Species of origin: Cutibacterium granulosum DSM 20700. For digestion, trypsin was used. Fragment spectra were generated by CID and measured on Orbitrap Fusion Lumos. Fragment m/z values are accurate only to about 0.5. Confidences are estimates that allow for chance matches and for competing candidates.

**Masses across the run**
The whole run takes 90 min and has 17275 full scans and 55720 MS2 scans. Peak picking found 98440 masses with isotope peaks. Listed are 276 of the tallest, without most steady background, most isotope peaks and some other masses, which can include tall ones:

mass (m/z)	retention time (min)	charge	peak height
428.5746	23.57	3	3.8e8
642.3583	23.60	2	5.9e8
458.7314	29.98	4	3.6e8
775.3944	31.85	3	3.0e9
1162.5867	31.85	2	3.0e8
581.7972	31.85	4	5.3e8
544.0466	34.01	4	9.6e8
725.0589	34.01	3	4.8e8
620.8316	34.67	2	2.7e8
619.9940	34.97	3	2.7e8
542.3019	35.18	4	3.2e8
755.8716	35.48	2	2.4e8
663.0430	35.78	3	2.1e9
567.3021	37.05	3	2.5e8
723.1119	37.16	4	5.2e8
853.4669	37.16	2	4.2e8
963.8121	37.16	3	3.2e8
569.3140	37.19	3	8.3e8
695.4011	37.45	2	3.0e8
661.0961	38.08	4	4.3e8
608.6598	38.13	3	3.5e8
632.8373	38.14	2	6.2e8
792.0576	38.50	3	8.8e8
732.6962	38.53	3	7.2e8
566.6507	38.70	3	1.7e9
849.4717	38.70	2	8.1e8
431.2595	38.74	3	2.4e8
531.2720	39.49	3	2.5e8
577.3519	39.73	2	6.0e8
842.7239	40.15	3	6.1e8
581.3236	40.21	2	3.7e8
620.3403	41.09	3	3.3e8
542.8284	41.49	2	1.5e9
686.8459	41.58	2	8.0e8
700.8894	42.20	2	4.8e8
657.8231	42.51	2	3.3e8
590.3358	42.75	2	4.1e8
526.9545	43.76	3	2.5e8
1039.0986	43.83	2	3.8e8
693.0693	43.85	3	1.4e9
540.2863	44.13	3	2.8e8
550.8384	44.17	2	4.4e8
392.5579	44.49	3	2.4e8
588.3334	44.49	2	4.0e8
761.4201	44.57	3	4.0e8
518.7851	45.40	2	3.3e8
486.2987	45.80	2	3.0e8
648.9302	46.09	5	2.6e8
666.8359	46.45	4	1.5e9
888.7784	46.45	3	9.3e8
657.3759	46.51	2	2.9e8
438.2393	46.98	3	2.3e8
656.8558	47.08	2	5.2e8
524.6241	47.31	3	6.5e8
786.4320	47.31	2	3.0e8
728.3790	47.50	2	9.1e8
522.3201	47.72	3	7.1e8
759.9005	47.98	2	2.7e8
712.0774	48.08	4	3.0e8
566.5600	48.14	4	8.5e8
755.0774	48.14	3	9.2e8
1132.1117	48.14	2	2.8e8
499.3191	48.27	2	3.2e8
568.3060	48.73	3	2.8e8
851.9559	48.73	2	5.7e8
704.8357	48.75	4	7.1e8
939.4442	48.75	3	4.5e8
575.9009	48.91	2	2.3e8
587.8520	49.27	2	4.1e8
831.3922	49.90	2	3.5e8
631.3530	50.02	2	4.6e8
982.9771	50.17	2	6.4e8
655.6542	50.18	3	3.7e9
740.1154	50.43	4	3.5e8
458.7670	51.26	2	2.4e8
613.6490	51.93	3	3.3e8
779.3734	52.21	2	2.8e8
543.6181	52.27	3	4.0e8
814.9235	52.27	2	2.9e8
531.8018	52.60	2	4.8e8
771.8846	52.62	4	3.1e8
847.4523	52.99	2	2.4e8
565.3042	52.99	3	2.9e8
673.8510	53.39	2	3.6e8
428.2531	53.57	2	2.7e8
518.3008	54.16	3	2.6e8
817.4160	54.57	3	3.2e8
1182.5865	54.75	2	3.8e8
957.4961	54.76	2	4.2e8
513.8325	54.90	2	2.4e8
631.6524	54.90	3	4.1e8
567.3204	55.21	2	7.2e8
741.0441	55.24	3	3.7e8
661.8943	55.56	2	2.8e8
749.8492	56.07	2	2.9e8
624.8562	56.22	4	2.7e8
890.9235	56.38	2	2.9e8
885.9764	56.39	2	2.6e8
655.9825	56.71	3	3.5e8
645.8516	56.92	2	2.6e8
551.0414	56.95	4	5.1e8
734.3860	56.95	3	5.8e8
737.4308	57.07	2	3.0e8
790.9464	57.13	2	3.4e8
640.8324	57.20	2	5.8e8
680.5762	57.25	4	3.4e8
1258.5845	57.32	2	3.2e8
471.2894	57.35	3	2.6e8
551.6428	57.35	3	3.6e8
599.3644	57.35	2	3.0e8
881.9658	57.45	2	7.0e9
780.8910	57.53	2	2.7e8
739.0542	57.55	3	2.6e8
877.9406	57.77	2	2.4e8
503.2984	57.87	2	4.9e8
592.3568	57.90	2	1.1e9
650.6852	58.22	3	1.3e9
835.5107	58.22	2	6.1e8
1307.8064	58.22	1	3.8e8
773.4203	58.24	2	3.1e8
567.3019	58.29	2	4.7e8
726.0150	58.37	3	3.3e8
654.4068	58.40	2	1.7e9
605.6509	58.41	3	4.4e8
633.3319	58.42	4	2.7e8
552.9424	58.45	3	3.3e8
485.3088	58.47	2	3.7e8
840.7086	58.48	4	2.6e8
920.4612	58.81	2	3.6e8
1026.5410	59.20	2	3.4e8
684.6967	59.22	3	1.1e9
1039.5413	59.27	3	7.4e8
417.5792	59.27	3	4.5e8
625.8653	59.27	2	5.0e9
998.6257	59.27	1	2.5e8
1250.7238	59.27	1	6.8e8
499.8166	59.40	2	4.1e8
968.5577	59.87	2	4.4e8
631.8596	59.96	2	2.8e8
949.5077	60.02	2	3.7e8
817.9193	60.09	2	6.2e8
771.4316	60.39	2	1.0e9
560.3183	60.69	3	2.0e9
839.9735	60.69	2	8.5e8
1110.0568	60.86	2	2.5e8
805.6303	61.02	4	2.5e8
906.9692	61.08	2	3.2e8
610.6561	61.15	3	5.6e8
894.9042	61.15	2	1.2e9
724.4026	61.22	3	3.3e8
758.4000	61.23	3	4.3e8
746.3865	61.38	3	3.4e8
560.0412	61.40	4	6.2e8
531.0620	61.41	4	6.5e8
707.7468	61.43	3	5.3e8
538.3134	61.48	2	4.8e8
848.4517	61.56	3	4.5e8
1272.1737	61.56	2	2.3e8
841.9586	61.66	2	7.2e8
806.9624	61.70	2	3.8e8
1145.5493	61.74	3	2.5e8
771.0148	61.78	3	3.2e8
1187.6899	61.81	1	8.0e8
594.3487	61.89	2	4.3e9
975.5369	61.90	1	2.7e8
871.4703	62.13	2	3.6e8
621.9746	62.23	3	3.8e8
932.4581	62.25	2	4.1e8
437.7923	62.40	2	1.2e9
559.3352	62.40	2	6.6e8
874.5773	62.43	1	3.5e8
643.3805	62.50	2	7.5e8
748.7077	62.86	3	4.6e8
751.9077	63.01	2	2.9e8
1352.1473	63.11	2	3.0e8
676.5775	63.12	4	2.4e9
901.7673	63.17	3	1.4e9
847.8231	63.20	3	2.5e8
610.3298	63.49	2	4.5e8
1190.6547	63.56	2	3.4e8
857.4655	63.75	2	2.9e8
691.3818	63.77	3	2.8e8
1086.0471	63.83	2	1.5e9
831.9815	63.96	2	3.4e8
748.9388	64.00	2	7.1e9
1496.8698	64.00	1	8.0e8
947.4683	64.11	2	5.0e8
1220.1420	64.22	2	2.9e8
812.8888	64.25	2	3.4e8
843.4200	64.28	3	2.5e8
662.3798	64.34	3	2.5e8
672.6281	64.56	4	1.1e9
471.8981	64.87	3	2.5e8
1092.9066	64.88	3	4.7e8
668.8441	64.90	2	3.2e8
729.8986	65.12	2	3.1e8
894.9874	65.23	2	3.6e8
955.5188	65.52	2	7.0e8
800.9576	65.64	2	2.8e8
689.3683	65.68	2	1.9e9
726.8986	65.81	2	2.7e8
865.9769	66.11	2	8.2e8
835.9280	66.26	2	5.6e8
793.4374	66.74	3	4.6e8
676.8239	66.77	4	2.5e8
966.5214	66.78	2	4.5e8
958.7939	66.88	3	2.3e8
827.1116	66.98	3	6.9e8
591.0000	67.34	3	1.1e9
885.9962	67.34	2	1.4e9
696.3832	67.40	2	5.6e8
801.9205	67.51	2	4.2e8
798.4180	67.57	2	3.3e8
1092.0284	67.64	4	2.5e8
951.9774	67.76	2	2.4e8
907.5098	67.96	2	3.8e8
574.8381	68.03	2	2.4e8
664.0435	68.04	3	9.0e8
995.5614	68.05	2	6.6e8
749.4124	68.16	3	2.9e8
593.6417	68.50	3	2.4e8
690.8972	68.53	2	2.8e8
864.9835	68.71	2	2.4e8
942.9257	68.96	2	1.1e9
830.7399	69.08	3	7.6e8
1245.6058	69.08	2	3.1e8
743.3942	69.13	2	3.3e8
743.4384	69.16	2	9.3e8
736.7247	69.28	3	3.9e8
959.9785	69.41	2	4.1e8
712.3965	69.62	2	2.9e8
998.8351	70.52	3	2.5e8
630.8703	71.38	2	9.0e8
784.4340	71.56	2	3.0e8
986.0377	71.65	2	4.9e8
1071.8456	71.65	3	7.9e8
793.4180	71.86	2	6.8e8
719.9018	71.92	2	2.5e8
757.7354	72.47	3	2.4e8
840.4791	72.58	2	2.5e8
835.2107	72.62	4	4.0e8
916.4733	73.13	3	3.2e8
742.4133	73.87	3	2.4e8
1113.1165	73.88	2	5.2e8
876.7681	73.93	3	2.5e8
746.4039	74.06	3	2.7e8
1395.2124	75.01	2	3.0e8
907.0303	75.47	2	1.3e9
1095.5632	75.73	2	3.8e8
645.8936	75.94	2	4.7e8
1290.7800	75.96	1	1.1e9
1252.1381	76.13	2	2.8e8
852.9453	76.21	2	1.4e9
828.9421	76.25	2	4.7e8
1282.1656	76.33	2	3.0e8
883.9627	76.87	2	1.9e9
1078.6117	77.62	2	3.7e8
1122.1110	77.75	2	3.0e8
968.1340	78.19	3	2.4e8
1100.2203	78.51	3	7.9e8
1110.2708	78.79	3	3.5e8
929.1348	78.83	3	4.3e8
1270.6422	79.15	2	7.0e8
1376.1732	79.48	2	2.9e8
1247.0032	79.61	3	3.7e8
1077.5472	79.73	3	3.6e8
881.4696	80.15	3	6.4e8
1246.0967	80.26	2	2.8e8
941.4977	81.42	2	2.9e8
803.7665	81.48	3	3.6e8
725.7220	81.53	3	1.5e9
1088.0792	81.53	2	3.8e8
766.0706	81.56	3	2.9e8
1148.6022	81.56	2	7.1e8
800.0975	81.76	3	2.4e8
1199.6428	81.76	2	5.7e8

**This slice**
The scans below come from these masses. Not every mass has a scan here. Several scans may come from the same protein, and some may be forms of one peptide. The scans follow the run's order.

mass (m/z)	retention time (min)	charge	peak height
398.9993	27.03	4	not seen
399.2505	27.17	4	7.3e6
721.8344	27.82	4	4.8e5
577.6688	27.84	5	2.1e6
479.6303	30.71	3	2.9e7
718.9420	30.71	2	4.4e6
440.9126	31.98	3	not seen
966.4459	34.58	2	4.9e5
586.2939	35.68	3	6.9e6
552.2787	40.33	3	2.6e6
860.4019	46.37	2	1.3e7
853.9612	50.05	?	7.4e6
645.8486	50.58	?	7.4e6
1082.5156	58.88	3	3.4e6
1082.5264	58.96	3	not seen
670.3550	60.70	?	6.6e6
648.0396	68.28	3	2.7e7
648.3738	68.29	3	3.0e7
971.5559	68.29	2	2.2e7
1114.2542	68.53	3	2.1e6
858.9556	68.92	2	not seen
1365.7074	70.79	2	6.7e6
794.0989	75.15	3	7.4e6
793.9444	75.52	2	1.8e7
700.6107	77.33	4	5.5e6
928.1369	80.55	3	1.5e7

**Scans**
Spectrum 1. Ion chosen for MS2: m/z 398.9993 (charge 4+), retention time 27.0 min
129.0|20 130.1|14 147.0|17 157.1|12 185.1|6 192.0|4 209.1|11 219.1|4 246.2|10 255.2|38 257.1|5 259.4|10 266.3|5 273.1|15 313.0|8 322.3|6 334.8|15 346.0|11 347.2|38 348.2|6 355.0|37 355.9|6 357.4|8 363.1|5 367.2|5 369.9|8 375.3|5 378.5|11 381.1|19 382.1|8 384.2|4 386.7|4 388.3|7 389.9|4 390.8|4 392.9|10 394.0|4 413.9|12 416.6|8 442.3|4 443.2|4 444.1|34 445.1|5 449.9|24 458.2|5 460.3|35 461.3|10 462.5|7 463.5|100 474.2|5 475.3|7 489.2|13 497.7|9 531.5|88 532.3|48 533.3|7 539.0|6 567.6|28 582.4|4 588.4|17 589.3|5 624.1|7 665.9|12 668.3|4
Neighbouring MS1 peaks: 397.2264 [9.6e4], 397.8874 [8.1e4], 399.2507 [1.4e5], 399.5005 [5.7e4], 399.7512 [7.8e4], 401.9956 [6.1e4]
Peptide call: RFGRPVIVHAITVK
Match confidence: 0.99
Assignments: 147.0: y1 | 246.2: y2 | 347.2: y3 | 460.3: y4 | 531.5: y5 | 668.3: y6 | 334.8: y6^2+ | 384.2: y7^2+ | 539.0: y10^2+ | 259.4: b4^2+ | 413.9: b7^2+ | 463.5: b8^2+ | 355.0: b9^3+ | 567.6: b10^2+ | 624.1: b11^2+ | 442.3: y4-H2O | 129.0: a1 or y1-H2O | 461.3: y4 M+1

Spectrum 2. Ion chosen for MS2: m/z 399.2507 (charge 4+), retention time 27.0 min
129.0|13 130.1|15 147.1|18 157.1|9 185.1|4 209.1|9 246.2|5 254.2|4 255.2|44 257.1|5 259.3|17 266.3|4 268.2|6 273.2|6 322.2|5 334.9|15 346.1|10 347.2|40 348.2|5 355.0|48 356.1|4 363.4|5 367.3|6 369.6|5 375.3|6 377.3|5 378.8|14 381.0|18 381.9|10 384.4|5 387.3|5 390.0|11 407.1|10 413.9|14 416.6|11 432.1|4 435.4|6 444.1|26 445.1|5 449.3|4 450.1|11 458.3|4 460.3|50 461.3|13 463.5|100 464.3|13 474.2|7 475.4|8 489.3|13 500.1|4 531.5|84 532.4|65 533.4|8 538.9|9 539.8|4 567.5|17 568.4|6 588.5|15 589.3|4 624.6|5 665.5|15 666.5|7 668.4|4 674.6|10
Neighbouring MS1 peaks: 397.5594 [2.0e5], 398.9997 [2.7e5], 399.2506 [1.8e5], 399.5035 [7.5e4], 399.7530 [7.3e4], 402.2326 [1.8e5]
Peptide call: RFGRPVIVHAITVK isolated at M+1
Match confidence: 0.99
Assignments: 147.1: y1 | 246.2: y2 | 347.2: y3 | 460.3: y4 | 531.5: y5 | 668.4: y6 | 334.9: y6^2+ | 384.4: y7^2+ | 538.9: y10^2+ | 259.3: b4^2+ | 413.9: b7^2+ | 463.5: b8^2+ | 355.0: b9^3+ | 567.5: b10^2+ | 378.8: b10^3+ | 416.6: b11^3+ | 674.6: b12^2+ | 450.1: b12^3+ | 130.1: y1-NH3 | 665.5: b12-H2O^2+ | 129.0: a1 or y1-H2O | 461.3: y4 M+1

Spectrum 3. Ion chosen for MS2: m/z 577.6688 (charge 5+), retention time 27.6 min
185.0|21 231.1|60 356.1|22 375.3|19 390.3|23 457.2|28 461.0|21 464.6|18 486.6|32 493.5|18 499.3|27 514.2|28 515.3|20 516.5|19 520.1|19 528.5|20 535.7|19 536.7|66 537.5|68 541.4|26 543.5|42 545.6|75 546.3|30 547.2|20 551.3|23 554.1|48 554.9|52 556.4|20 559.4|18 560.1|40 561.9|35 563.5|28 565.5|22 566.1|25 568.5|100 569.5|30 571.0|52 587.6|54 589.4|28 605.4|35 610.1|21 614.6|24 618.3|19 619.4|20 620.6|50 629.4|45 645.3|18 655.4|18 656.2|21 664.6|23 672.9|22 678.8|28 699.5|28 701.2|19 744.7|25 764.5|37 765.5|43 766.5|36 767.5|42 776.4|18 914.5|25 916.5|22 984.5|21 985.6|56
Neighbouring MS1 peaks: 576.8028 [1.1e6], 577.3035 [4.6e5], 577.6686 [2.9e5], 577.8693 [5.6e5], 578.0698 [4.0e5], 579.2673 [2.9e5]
Peptide call: DDAEHHAGTWHVMSHTTGQNPFRPR
Match confidence: 0.99
Assignments: 914.5: y7 | 587.6: y10^2+ | 699.5: y12^2+ | 543.5: y14^3+ | 231.1: b2 | 776.4: b7 | 629.4: b11^2+ | 678.8: b12^2+ | 744.7: b13^2+

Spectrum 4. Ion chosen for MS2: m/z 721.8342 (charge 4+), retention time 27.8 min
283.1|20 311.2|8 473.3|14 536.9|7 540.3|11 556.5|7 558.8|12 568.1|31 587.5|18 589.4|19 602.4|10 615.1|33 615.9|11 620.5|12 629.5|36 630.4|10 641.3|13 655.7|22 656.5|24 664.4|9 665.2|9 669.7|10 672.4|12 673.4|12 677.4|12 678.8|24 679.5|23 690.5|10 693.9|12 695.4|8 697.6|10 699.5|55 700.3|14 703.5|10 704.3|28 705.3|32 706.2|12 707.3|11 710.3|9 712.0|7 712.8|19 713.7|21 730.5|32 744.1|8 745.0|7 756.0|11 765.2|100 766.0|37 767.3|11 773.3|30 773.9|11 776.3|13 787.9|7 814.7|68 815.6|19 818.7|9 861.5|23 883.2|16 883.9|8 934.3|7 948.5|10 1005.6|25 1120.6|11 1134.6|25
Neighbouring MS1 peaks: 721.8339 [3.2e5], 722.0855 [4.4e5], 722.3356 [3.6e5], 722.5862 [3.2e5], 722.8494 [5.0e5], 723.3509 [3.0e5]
Same neutral mass as scan 3, in a different charge state and at about the same time. Recurring here: scan 3's b7, b11^2+, b12^2+, y10^2+ and y12^2+.
Peptide call: DDAEHHAGTWHVMSHTTGQNPFRPR
Match confidence: 0.99
Assignments: 672.4: y5 | 536.9: y9^2+ | 587.5: y10^2+ | 699.5: y12^2+ | 765.2: y13^2+ | 814.7: y14^2+ | 883.2: y15^2+ | 773.3: y20^3+ | 568.1: b5 | 705.3: b6 | 776.3: b7 | 934.3: b9 | 1120.6: b10 | 629.5: b11^2+ | 678.8: b12^2+ | 744.1: b13^2+ | 787.9: b14^2+ | 948.5: b17-H2O^2+ | 706.2: b6 M+1

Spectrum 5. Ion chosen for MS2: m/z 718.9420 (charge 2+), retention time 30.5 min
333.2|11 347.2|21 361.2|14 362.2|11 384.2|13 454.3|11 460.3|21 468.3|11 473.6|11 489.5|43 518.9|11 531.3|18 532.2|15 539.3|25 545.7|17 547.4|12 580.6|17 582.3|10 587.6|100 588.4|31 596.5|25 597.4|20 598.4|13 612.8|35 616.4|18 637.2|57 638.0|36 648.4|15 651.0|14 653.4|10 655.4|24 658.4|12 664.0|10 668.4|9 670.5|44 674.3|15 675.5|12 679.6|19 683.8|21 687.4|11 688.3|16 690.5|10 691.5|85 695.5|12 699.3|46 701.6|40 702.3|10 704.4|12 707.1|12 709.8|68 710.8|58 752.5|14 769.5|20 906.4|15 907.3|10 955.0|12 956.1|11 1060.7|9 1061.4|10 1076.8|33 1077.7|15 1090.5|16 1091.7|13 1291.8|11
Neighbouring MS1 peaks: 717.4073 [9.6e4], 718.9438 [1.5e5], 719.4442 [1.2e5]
Compared with scan 1, this peptide measures about 156.10 Da lighter. Recurring here: that scan's y3, y4, y5, y6 and y7^2+. Shifted by that mass, divided by the ion's charge: that scan's b10^2+ to 489.5 (b9^2+ here).
Peptide call: FGRPVIVHAITVK
Match confidence: 0.99
Assignments: 347.2: y3 | 460.3: y4 | 531.3: y5 | 668.4: y6 | 384.2: y7^2+ | 1076.8: y10 | 361.2: b3 | 670.5: b6 | 769.5: b7 | 906.4: b8 | 489.5: b9^2+ | 1090.5: b10 | 539.3: b5-H2O | 653.4: b6-NH3 | 752.5: b7-NH3 | 333.2: a3 | 709.8: precursor-H2O^2+ | 907.3: b8 M+1 | 1077.7: y10 M+1

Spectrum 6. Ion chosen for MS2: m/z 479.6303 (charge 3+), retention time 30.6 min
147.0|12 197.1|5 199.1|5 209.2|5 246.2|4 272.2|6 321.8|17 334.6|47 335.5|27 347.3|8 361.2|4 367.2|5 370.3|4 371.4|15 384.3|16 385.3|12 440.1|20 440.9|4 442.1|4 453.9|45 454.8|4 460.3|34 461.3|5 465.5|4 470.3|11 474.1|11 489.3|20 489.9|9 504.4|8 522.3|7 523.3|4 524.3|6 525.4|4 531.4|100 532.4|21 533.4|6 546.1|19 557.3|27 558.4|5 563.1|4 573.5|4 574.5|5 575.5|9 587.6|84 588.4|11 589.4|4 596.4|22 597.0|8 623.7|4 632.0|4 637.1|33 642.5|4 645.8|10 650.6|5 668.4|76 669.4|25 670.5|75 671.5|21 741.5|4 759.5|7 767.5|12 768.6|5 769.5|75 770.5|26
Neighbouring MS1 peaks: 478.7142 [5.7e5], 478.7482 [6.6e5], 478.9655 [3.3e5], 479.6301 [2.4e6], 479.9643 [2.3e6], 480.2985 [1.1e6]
The same neutral mass as scan 5, at another charge and at about the same time. Shared peaks include scan 5's b6, b7, b9^2+, y3, y4, y5, y6 and y7^2+.
Peptide call: FGRPVIVHAITVK
Match confidence: 0.99
Assignments: 147.0: y1 | 246.2: y2 | 347.3: y3 | 460.3: y4 | 531.4: y5 | 668.4: y6 | 334.6: y6^2+ | 767.5: y7 | 384.3: y7^2+ | 361.2: b3 | 557.3: b5 | 670.5: b6 | 769.5: b7 | 453.9: b8^2+ | 489.3: b9^2+ | 546.1: b10^2+ | 596.4: b11^2+ | 587.6: b11-H2O^2+ | 645.8: b12^2+ or y12^2+ | 461.3: y4 M+1 | 532.4: y5 M+1 | 558.4: b5 M+1 | 669.4: y6 M+1 | 671.5: b6 M+1 | 768.6: y7 M+1 | 770.5: b7 M+1

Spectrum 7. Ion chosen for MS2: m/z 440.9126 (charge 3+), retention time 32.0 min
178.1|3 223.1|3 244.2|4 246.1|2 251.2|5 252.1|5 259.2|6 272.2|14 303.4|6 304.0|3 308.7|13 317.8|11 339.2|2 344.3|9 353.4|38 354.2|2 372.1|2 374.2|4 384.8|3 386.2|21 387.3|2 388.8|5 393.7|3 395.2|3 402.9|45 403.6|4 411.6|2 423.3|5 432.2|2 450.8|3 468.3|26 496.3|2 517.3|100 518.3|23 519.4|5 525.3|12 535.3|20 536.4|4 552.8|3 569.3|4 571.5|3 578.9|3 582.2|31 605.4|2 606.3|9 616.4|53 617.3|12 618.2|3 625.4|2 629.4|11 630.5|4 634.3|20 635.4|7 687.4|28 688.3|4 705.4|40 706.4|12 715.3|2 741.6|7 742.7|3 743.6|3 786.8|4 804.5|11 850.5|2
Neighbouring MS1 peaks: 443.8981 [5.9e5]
Peptide call: AHGGIVVAVMNPR
Match confidence: 0.99
Assignments: 272.2: y2 | 386.2: y3 | 517.3: y4 | 616.4: y5 | 687.4: y6 | 625.4: y12^2+ | 535.3: b6 | 634.3: b7 | 317.8: b7^2+ | 705.4: b8 | 353.4: b8^2+ | 804.5: b9 | 402.9: b9^2+ | 468.3: b10^2+ | 525.3: b11^2+ | 308.7: y5^2+ or b7-H2O^2+ | 344.3: y6^2+ or b8-H2O^2+ | 387.3: y3 M+1 | 518.3: y4 M+1 | 536.4: b6 M+1 | 617.3: y5 M+1 | 635.4: b7 M+1 | 688.3: y6 M+1 | 706.4: b8 M+1

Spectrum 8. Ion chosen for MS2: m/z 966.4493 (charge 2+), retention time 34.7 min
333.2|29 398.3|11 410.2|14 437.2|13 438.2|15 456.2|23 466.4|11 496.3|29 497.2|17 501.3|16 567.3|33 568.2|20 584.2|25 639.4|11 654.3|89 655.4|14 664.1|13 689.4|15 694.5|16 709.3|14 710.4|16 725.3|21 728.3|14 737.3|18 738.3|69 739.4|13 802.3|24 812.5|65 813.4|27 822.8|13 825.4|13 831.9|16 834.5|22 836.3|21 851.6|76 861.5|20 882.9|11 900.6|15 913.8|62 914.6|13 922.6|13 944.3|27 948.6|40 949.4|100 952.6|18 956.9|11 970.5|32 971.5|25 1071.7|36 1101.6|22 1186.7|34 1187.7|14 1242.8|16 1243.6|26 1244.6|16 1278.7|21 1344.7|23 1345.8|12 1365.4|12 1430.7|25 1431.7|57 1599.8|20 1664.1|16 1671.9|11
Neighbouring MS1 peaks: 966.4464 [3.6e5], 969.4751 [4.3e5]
Peptide call: AVVC(cam)ASTGNTSASASAYASR isolated at M+1
Match confidence: 0.90
Assignments: 333.2: y3 | 496.3: y4 | 567.3: y5 | 654.3: y6 | 725.3: y7 | 812.5: y8 | 970.5: y10 | 1071.7: y11 | 1430.7: y15 | 501.3: b5 | 689.4: b7 | 1101.6: b12-H2O | 956.9: precursor-H2O^2+ | 655.4: y6 M+1 | 813.4: y8 M+1 | 971.5: y10 M+1

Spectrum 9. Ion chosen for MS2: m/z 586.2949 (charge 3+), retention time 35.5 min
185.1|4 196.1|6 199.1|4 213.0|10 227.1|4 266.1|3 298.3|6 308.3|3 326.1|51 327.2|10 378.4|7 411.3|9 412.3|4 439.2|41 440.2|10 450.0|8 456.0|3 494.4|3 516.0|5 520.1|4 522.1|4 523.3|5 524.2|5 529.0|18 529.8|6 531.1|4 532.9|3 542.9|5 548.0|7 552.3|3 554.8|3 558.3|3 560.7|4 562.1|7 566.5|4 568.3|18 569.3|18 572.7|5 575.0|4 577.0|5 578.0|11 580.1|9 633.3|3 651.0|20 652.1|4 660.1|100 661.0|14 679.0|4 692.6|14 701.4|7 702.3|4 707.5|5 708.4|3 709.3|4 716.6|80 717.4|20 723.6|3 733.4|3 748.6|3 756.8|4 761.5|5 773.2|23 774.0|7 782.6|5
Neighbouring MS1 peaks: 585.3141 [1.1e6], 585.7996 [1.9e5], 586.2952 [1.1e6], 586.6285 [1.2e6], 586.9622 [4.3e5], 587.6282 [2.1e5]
Peptide call: DPIIFDTGHQSYVHK
Match confidence: 0.99
Assignments: 633.3: y5 | 450.0: y7^2+ | 529.0: y9^2+ | 660.1: y11^2+ | 716.6: y12^2+ | 773.2: y13^2+ | 213.0: b2 | 326.1: b3 | 439.2: b4 | 701.4: b6 | 651.0: y11-H2O^2+ | 568.3: b5-H2O | 185.1: a2 | 411.3: a4 | 440.2: b4 M+1 | 702.3: b6 M+1

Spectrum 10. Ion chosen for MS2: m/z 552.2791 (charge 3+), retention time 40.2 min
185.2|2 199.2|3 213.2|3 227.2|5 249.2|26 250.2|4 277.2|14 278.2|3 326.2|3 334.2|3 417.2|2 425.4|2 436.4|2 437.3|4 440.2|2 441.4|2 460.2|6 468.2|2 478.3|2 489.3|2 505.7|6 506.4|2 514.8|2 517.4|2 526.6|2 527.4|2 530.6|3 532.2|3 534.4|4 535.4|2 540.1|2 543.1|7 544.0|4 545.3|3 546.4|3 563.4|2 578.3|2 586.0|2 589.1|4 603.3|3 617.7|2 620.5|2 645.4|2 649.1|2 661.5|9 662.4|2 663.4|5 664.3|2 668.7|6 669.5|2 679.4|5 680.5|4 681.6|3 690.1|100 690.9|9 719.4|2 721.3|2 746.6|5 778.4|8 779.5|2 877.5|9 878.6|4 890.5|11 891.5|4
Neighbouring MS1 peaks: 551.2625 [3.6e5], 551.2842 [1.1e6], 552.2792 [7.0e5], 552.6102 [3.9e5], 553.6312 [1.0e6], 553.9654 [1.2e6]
Peptide call: YLGPVDGHNVADLER
Match confidence: 0.99
Assignments: 532.2: y4 | 603.3: y5 | 661.5: y12^2+ | 690.1: y13^2+ | 746.6: y14^2+ | 277.2: b2 | 334.2: b3 | 249.2: a2

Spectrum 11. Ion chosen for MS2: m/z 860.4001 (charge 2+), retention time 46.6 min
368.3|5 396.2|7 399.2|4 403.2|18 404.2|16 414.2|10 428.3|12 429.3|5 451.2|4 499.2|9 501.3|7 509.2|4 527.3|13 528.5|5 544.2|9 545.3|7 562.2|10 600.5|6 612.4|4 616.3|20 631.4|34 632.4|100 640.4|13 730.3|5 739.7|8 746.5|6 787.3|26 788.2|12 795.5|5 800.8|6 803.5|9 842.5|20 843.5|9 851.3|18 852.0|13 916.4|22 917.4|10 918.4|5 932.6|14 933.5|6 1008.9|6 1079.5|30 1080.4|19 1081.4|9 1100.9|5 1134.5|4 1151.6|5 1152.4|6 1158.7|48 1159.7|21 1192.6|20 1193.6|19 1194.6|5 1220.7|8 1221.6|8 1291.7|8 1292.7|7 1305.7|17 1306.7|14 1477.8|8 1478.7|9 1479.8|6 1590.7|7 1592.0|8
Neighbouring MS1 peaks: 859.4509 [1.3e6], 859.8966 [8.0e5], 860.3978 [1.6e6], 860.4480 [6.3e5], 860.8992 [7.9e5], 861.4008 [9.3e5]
Peptide call: GDGNSMPTC(cam)AEVIAAAR
Match confidence: 0.75
Assignments: 501.3: y5 | 600.5: y6 | 1158.7: y11 | 562.2: b6 | 414.2: b5-NH3 | 544.2: b6-H2O | 403.2: a5 | 631.4: a7 | 851.3: precursor-H2O^2+ | 1159.7: y11 M+1

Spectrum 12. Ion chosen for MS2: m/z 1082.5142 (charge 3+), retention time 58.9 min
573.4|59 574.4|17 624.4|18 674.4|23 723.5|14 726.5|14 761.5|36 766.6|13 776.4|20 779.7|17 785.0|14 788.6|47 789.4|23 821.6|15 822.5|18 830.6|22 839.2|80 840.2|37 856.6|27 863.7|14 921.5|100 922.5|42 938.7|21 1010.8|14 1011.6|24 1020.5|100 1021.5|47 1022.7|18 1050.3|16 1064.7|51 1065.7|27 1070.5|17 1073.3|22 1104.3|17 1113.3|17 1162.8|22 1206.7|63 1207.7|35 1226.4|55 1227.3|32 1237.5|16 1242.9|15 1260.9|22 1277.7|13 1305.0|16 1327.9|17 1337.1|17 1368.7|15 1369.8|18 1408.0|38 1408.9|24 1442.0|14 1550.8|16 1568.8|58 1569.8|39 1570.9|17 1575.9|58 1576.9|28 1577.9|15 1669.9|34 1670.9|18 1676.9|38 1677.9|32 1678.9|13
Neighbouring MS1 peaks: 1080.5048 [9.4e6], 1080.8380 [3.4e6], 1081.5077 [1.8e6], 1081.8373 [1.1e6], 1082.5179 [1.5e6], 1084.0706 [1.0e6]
Peptide call: TTDLPEDQTHVMTVTPNSAWVC(cam)STPTLSR isolated at M+1
Match confidence: 0.50
Other possibilities: TTDLPEDQTHVMTVTPN(deam)SAWVC(cam)STPTLSR (0.25); TTDLPEDQ(deam)THVMTVTPNSAWVC(cam)STPTLSR (0.15)
Assignments, assuming the first: 573.4: y5 | 674.4: y6 | 761.5: y7 | 921.5: y8 | 1206.7: y10 | 1277.7: y11 | 1575.9: y14 | 788.6: y14^2+ | 1676.9: y15 | 839.2: y15^2+ | 863.7: y23^3+ | 1408.0: y25^2+ | 1368.7: b12 | 1568.8: b14 | 785.0: b14^2+ | 1669.9: b15 | 1113.3: b20^2+ | 1162.8: b21^2+ | 1242.9: b22^2+ | 1337.1: b24^2+ | 1550.8: b14-H2O | 1104.3: b20-H2O^2+ | 1327.9: b24-H2O^2+ | 574.4: y5 M+1 | 922.5: y8 M+1 | 1207.7: y10 M+1 | 1569.8: b14 M+1 | 1576.9: y14 M+1 | 1670.9: b15 M+1 | 1677.9: y15 M+1

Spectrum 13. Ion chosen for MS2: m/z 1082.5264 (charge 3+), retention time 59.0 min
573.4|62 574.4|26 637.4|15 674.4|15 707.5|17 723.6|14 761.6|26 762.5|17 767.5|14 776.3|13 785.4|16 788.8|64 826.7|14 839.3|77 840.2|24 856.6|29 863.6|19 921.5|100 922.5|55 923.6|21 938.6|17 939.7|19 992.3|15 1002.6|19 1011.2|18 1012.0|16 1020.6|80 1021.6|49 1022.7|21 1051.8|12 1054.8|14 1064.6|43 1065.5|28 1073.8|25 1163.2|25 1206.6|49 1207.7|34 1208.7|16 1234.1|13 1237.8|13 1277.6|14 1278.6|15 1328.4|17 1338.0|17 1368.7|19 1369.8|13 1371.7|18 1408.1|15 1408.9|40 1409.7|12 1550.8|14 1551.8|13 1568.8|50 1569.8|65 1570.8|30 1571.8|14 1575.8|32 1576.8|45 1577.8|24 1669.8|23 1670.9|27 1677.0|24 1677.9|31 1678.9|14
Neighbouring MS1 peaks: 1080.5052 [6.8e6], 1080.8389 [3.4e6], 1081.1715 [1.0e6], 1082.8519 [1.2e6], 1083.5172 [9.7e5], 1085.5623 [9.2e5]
Peptide call: TTDLPEDQTHVMTVTPN(deam)SAWVC(cam)STPTLSR
Match confidence: 0.80
Other possibilities: TTDLPEDQTHVMTVTPNSAWVC(cam)STPTLSR isolated at M+1 (0.05)
Assignments, assuming the first: 573.4: y5 | 674.4: y6 | 761.6: y7 | 921.5: y8 | 1020.6: y9 | 1206.6: y10 | 1576.8: y14 | 788.8: y14^2+ | 1677.9: y15 | 839.3: y15^2+ | 939.7: y17^2+ | 1054.8: y19^2+ | 1368.7: b12 | 1568.8: b14 | 1669.8: b15 | 1163.2: b21^2+ | 1002.6: y9-H2O | 1550.8: b14-H2O | 826.7: b15-H2O^2+ | 1234.1: b22-H2O^2+ | 1328.4: b24-H2O^2+ | 1237.8: y22^2+ or b11 | 1277.6: y11 or b23-H2O^2+ | 574.4: y5 M+1 | 922.5: y8 M+1 | 1021.6: y9 M+1 | 1207.7: y10 M+1 | 1369.8: b12 M+1 | 1551.8: b14-H2O M+1 | 1577.8: y14 M+1 | 1670.9: b15 M+1 | 1678.9: y15 M+1

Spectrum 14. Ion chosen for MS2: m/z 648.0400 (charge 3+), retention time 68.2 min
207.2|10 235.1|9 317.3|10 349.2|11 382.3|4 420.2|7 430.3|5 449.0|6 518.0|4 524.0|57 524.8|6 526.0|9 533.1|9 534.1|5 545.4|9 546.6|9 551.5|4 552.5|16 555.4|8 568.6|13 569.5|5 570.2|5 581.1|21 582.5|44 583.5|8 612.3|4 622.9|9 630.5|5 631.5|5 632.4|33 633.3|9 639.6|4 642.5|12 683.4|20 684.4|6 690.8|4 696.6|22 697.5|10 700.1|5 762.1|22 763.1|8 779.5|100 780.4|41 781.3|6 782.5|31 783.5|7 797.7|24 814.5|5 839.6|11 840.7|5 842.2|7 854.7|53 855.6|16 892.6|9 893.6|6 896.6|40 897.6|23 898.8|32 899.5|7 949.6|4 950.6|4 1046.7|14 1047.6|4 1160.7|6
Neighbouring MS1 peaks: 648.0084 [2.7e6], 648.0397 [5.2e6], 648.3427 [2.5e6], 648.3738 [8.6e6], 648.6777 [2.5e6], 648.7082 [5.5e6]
Peptide call: AGVKDVLVGGPGIFSDLGIK
Match confidence: 0.99
Assignments: 317.3: y3 | 430.3: y4 | 545.4: y5 | 632.4: y6 | 779.5: y7 | 892.6: y8 | 949.6: y9 | 1046.7: y10 | 524.0: y10^2+ | 552.5: y11^2+ | 1160.7: y12 | 581.1: y12^2+ | 630.5: y13^2+ | 683.4: b7 | 782.5: b8 | 839.6: b9 | 420.2: b9^2+ | 896.6: b10 | 449.0: b10^2+ | 526.0: b12^2+ | 582.5: b13^2+ | 842.2: b18^2+ | 898.8: b19^2+ | 642.5: precursor-H2O^3+ | 633.3: y6 M+1 | 684.4: b7 M+1 | 780.4: y7 M+1 | 783.5: b8 M+1 | 840.7: b9 M+1 | 893.6: y8 M+1 | 897.6: b10 M+1 | 1047.6: y10 M+1

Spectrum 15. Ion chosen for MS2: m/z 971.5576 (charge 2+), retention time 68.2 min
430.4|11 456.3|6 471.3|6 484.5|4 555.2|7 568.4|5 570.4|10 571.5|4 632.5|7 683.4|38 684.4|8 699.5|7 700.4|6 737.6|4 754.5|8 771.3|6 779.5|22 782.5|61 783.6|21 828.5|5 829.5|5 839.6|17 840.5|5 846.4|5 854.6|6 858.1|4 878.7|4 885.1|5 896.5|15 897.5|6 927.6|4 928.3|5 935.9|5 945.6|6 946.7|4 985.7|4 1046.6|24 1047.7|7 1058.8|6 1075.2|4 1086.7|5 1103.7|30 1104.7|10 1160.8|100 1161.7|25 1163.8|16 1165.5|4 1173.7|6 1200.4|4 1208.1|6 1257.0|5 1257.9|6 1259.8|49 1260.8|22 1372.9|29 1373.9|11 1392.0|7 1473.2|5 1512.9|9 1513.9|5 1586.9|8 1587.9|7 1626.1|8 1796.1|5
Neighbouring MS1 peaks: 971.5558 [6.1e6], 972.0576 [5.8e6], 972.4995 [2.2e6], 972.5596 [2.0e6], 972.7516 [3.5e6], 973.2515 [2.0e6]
The same neutral mass as scan 14, in a different charge state and at about the same time. The peaks in common include that scan's b8, b9, b10, y4, y6, y7, y10 and y12.
Peptide call: AGVKDVLVGGPGIFSDLGIK
Match confidence: 0.99
Assignments: 430.4: y4 | 632.5: y6 | 779.5: y7 | 1046.6: y10 | 1103.7: y11 | 1160.8: y12 | 1259.8: y13 | 1372.9: y14 | 1586.9: y16 | 858.1: y17^2+ | 471.3: b5 | 570.4: b6 | 683.4: b7 | 782.5: b8 | 839.6: b9 | 896.5: b10 | 1163.8: b13 | 699.5: b15^2+ | 1512.9: b16 | 1626.1: b17 | 1086.7: y11-NH3 | 878.7: b10-H2O | 754.5: a8 | 571.5: b6 M+1 | 684.4: b7 M+1 | 783.6: b8 M+1 | 840.5: b9 M+1 | 897.5: b10 M+1 | 1047.7: y10 M+1 | 1104.7: y11 M+1 | 1161.7: y12 M+1 | 1260.8: y13 M+1 | 1373.9: y14 M+1 | 1513.9: b16 M+1 | 1587.9: y16 M+1

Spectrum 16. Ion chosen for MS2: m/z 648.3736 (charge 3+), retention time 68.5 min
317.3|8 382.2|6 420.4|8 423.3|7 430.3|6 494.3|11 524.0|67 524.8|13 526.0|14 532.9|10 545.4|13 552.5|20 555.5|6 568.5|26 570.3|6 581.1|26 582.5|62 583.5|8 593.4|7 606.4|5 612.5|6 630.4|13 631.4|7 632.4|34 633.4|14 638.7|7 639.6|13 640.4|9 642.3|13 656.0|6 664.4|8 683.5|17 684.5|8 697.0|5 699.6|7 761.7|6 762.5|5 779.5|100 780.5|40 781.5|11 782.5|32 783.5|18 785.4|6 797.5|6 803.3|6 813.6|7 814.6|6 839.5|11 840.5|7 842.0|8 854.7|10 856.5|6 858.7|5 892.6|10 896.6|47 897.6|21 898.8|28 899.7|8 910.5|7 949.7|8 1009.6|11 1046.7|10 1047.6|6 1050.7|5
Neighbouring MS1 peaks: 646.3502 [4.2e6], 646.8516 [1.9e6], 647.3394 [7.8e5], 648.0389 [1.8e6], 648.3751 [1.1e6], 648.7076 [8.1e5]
Peptide call: AGVKDVLVGGPGIFSDLGIK isolated at M+1
Match confidence: 0.99
Assignments: 317.3: y3 | 430.3: y4 | 545.4: y5 | 632.4: y6 | 779.5: y7 | 892.6: y8 | 949.7: y9 | 1046.7: y10 | 524.0: y10^2+ | 552.5: y11^2+ | 581.1: y12^2+ | 630.4: y13^2+ | 570.3: b6 | 683.5: b7 | 782.5: b8 | 839.5: b9 | 420.4: b9^2+ | 896.6: b10 | 1050.7: b12 | 526.0: b12^2+ | 582.5: b13^2+ | 656.0: b14^2+ | 699.6: b15^2+ | 813.6: b17^2+ | 842.0: b18^2+ | 898.8: b19^2+ or y18-H2O^2+ | 642.3: precursor-H2O^3+ | 633.4: y6 M+1 | 684.5: b7 M+1 | 780.5: y7 M+1 | 783.5: b8 M+1 | 840.5: b9 M+1 | 897.6: b10 M+1 | 1047.6: y10 M+1

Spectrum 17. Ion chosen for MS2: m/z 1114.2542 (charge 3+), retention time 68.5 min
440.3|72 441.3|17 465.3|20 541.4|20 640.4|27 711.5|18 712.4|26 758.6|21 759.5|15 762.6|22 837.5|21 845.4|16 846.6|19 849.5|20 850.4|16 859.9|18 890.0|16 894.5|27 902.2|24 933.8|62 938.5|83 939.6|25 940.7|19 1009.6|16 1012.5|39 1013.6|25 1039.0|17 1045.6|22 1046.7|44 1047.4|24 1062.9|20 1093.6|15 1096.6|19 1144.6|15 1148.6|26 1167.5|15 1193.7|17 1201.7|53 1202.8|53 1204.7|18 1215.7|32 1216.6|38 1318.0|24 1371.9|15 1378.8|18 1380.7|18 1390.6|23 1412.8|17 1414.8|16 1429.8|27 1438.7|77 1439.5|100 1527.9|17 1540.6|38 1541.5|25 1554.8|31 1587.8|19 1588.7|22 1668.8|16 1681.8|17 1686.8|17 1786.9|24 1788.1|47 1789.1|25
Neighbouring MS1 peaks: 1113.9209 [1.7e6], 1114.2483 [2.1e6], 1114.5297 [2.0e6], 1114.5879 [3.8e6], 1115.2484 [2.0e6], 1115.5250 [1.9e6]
Peptide call: unidentified

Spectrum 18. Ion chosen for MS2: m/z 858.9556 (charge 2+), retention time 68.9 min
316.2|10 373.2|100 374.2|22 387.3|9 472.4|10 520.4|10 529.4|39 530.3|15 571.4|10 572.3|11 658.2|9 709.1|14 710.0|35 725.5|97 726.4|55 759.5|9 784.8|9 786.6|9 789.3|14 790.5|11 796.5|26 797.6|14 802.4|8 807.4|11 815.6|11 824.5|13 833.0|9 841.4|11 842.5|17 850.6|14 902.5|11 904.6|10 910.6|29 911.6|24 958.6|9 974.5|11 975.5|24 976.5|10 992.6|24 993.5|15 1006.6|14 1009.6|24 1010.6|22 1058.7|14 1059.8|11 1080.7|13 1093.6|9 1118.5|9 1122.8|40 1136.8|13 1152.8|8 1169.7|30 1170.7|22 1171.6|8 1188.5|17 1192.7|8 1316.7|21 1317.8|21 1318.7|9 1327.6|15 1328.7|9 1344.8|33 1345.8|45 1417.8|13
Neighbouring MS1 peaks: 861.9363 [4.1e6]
Peptide call: WTLFC(cam)VNAPVGVPTR
Match confidence: 0.90
Assignments: 472.4: y4 | 529.4: y5 | 725.5: y7 | 796.5: y8 | 910.6: y9 | 1009.6: y10 | 1169.7: y11 | 1316.7: y12 | 807.4: b6 | 1188.5: b10 | 1344.8: b12 | 974.5: b8-H2O | 975.5: b8-NH3 | 1327.6: b12-NH3 | 520.4: a4 | 373.2: y3 or a3 | 992.6: b8 or y10-NH3 | 726.4: y7 M+1 | 797.6: y8 M+1 | 976.5: b8-NH3 M+1 | 1317.8: y12 M+1 | 1328.7: b12-NH3 M+1

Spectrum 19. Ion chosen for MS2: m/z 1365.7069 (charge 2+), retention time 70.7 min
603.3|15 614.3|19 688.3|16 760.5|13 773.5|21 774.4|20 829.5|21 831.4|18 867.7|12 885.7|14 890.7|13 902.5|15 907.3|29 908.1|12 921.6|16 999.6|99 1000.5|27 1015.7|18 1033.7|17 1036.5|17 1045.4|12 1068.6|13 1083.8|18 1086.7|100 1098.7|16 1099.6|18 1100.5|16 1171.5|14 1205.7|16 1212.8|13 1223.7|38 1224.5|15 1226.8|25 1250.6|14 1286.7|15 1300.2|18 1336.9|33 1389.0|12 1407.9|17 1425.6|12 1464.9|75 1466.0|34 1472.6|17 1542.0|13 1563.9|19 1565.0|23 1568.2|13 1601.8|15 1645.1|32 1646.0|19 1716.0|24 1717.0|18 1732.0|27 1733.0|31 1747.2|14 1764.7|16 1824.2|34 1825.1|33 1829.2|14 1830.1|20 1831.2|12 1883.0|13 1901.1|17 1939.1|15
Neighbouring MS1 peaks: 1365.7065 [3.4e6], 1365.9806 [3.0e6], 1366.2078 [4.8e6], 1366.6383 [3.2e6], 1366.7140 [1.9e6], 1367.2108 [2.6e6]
Peptide call: IFSGTGGATDFLVGALHSPGGQALVAMR
Match confidence: 0.90
Assignments: 902.5: y9 | 999.6: y10 | 1086.7: y11 | 1223.7: y12 | 1336.9: y13 | 1407.9: y14 | 1464.9: y15 | 1563.9: y16 | 1824.2: y18 | 1939.1: y19 | 907.3: b10 | 1645.1: b17 | 1732.0: b18 | 1829.2: b19 | 885.7: y9-NH3 | 1068.6: y11-H2O | 1205.7: y12-H2O | 1036.5: b11-H2O | 1000.5: y10 M+1 | 1224.5: y12 M+1 | 1466.0: y15 M+1 | 1565.0: y16 M+1 | 1646.0: b17 M+1 | 1733.0: b18 M+1 | 1825.1: y18 M+1

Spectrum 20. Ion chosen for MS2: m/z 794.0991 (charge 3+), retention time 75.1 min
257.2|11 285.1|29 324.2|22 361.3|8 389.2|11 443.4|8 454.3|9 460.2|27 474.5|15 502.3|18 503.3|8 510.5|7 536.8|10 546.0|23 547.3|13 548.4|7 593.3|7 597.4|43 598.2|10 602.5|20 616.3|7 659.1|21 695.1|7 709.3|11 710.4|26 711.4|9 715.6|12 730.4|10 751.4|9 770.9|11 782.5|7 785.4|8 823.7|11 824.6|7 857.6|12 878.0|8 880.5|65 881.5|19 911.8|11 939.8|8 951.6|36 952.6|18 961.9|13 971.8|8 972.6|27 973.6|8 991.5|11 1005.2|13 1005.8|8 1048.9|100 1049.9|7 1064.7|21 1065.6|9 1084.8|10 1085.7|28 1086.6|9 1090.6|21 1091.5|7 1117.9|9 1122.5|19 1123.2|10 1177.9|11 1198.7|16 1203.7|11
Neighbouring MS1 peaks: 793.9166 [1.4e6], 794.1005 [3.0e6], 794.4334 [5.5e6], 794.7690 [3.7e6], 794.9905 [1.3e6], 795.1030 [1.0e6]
Peptide call: HFSGSGDLFAALLLAGLLHGQQK
Match confidence: 0.99
Assignments: 460.2: y4 | 597.4: y5 | 710.4: y6 | 880.5: y8 | 951.6: y9 | 1064.7: y10 | 1177.9: y11 | 1005.2: y20^2+ | 1048.9: y21^2+ | 1122.5: y22^2+ | 285.1: b2 | 510.5: b10^2+ | 1090.6: b11 | 546.0: b11^2+ | 1203.7: b12 | 602.5: b12^2+ | 659.1: b13^2+ | 715.6: b14^2+ | 1117.9: b22^2+ | 443.4: y4-NH3 | 536.8: b11-H2O^2+ | 593.3: b12-H2O^2+ | 257.2: a2 | 991.5: a10 | 598.2: y5 M+1 | 711.4: y6 M+1 | 881.5: y8 M+1 | 952.6: y9 M+1 | 1065.6: y10 M+1 | 1091.5: b11 M+1

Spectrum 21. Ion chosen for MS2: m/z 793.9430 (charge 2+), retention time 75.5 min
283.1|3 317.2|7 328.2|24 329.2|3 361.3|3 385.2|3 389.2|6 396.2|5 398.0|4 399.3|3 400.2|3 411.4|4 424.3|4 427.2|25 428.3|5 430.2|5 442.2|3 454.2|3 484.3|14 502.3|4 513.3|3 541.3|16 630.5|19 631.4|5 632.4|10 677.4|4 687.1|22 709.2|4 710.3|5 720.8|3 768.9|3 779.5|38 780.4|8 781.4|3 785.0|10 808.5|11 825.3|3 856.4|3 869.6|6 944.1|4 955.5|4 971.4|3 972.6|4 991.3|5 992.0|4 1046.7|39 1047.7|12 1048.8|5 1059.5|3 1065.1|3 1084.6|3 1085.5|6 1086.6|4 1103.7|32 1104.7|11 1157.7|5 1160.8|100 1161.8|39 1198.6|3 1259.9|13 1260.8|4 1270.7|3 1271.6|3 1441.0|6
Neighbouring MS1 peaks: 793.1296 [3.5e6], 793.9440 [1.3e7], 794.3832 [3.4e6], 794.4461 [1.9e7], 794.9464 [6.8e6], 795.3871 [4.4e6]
Against scan 14, this peptide measures about 355.23 Da lighter. The peaks in common include scan 14's y3, y4, y6, y7, y10, y12 and y13^2+. Moved by the same mass: that scan's b7 to 328.2 (b3 here), b8 to 427.2 (b4 here), b9 to 484.3 (b5 here), b10 to 541.3 (b6 here).
Peptide call: DVLVGGPGIFSDLGIK
Match confidence: 0.99
Assignments: 317.2: y3 | 430.2: y4 | 632.4: y6 | 779.5: y7 | 1046.7: y10 | 1103.7: y11 | 1160.8: y12 | 1259.9: y13 | 630.5: y13^2+ | 687.1: y14^2+ | 328.2: b3 | 427.2: b4 | 484.3: b5 | 541.3: b6 | 808.5: b9 | 955.5: b10 | 1157.7: b12 | 1270.7: b13 | 1441.0: b15 | 1085.5: y11-H2O | 677.4: b8-H2O | 399.3: a4 | 513.3: a6 | 785.0: precursor-H2O^2+ | 428.3: b4 M+1 | 780.4: y7 M+1 | 1047.7: y10 M+1 | 1104.7: y11 M+1 | 1161.8: y12 M+1 | 1260.8: y13 M+1

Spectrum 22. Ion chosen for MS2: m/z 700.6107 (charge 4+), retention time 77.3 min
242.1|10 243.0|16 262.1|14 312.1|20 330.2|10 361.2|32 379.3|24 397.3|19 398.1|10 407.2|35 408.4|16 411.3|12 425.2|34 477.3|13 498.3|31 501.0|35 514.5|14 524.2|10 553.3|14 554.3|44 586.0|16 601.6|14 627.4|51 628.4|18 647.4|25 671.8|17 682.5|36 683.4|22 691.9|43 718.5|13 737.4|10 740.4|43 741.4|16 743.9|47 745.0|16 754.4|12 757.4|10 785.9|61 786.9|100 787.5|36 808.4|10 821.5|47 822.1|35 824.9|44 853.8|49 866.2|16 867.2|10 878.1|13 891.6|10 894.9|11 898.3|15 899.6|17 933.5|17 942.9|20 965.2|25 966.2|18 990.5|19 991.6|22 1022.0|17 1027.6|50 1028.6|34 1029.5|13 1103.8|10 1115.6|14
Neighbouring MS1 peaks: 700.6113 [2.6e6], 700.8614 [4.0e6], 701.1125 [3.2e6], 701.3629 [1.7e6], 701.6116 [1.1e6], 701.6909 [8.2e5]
Peptide call: QLSLEESEELAGEIRDFLIEHVSR
Match confidence: 0.99
Assignments: 262.1: y2 | 361.2: y3 | 498.3: y4 | 627.4: y5 | 740.4: y6 | 501.0: y8^2+ | 1115.6: y9 | 757.4: y12^2+ | 785.9: y13^2+ | 821.5: y14^2+ | 878.1: y15^2+ | 586.0: y15^3+ | 942.9: y16^2+ | 743.9: y19^3+ | 786.9: y20^3+ | 824.9: y21^3+ | 242.1: b2 | 787.5: b7 | 312.1: b3-NH3 | 553.3: b5-H2O | 682.5: b6-H2O | 1027.6: b9-H2O | 965.2: b17-H2O^2+ | 853.8: y22^3+ or y7 | 891.6: b16-H2O^2+ or y23^3+ | 628.4: y5 M+1 | 741.4: y6 M+1 | 1028.6: b9-H2O M+1

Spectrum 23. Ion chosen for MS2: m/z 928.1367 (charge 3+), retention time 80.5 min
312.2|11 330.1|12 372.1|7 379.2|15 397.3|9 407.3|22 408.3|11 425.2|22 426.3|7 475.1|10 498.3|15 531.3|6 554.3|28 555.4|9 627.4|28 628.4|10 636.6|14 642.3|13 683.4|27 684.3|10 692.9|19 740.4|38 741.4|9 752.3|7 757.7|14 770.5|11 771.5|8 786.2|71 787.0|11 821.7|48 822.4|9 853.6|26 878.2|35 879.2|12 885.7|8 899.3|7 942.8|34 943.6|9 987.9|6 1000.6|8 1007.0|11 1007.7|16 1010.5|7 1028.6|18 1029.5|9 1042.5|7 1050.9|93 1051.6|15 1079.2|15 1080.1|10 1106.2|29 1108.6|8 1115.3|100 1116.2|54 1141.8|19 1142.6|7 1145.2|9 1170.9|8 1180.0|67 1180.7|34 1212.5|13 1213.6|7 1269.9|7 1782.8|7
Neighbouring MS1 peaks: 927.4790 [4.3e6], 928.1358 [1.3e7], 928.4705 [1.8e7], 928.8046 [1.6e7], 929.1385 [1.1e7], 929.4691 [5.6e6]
Relative to scan 22, the neutral mass is about 17.03 Da lighter. Recurring here: scan 22's y4, y5, y6, y12^2+, y13^2+, y14^2+, y15^2+ and y16^2+. Moved by the same mass: scan 22's b7 to 770.5.
Peptide call: (pyro)-QLSLEESEELAGEIRDFLIEHVSR
Match confidence: 0.99
Assignments: 498.3: y4 | 627.4: y5 | 740.4: y6 | 853.6: y7 | 1000.6: y8 | 636.6: y10^2+ | 692.9: y11^2+ | 757.7: y12^2+ | 786.2: y13^2+ | 821.7: y14^2+ | 878.2: y15^2+ | 942.8: y16^2+ | 1007.0: y17^2+ | 1050.9: y18^2+ | 1115.3: y19^2+ | 1180.0: y20^2+ | 312.2: b3 | 425.2: b4 | 554.3: b5 | 683.4: b6 | 770.5: b7 | 899.3: b8 | 1028.6: b9 | 1141.8: b10 | 1212.5: b11 | 1269.9: b12 | 1782.8: b16 | 1106.2: y19-H2O^2+ | 407.3: b4-H2O | 752.3: b7-H2O | 1010.5: b9-H2O | 397.3: a4 | 426.3: b4 M+1 | 555.4: b5 M+1 | 628.4: y5 M+1 | 684.3: b6 M+1 | 741.4: y6 M+1 | 1029.5: b9 M+1 | 1213.6: b11 M+1

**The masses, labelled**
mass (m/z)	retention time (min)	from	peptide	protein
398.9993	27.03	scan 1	RFGRPVIVHAITVK	dxs
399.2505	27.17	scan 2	RFGRPVIVHAITVK isolated at M+1	dxs
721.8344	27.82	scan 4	DDAEHHAGTWHVMSHTTGQNPFRPR	pyridoxal kinase (A0A9X5LUI4)
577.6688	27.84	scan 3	DDAEHHAGTWHVMSHTTGQNPFRPR	pyridoxal kinase (A0A9X5LUI4)
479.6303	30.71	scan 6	FGRPVIVHAITVK	dxs
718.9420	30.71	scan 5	FGRPVIVHAITVK	dxs
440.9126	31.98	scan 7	AHGGIVVAVMNPR	Acetyl-CoA hydrolase (U1F2P7)
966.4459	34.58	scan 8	AVVC(cam)ASTGNTSASASAYASR isolated at M+1	Threonine synthase (U1FE72)
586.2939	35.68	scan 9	DPIIFDTGHQSYVHK	dxs
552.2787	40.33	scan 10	YLGPVDGHNVADLER	dxs
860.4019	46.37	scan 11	GDGNSMPTC(cam)AEVIAAAR (uncertain)	pyridoxal kinase (A0A9X5LUI4), if the peptide is right
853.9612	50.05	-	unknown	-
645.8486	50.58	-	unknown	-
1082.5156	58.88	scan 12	TTDLPEDQTHVMTVTPNSAWVC(cam)STPTLSR isolated at M+1 (uncertain)	pyridoxal kinase (A0A9X5LUI4)
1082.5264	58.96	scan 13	TTDLPEDQTHVMTVTPN(deam)SAWVC(cam)STPTLSR (uncertain)	pyridoxal kinase (A0A9X5LUI4)
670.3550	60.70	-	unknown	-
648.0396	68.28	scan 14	AGVKDVLVGGPGIFSDLGIK	dxs
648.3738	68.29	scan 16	AGVKDVLVGGPGIFSDLGIK isolated at M+1	dxs
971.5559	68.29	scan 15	AGVKDVLVGGPGIFSDLGIK	dxs
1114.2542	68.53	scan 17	unknown	-
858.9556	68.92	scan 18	WTLFC(cam)VNAPVGVPTR	Acetyl-CoA hydrolase (U1F2P7)
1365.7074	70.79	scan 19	IFSGTGGATDFLVGALHSPGGQALVAMR	Acetyl-CoA hydrolase (U1F2P7)
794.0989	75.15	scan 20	HFSGSGDLFAALLLAGLLHGQQK	pyridoxal kinase (A0A9X5LUI4)
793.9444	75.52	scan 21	DVLVGGPGIFSDLGIK	dxs
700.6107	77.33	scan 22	QLSLEESEELAGEIRDFLIEHVSR	dxs
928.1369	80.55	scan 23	(pyro)-QLSLEESEELAGEIRDFLIEHVSR	dxs

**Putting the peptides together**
- Scans 1, 2, 5, 6, 9, 10, 14, 15, 16, 21, 22 and 23: 7 peptides of 1-deoxy-D-xylulose-5-phosphate synthase (dxs, U1FGB3). These scans cover residues 15-38, 65-79, 229-263 and 270-283 of its 621 residues.
- Scans 3, 4, 12, 13 and 20: 3 peptides of pyridoxal kinase (L860_04475, A0A9X5LUI4). These scans cover residues 215-239 and 258-309 of its 368 residues. Scan 11 may belong here too.
- Scans 7, 18 and 19: 3 peptides of Acetyl-CoA hydrolase (H641_01426, U1F2P7). These scans cover residues 45-59, 132-144 and 324-351 of its 421 residues.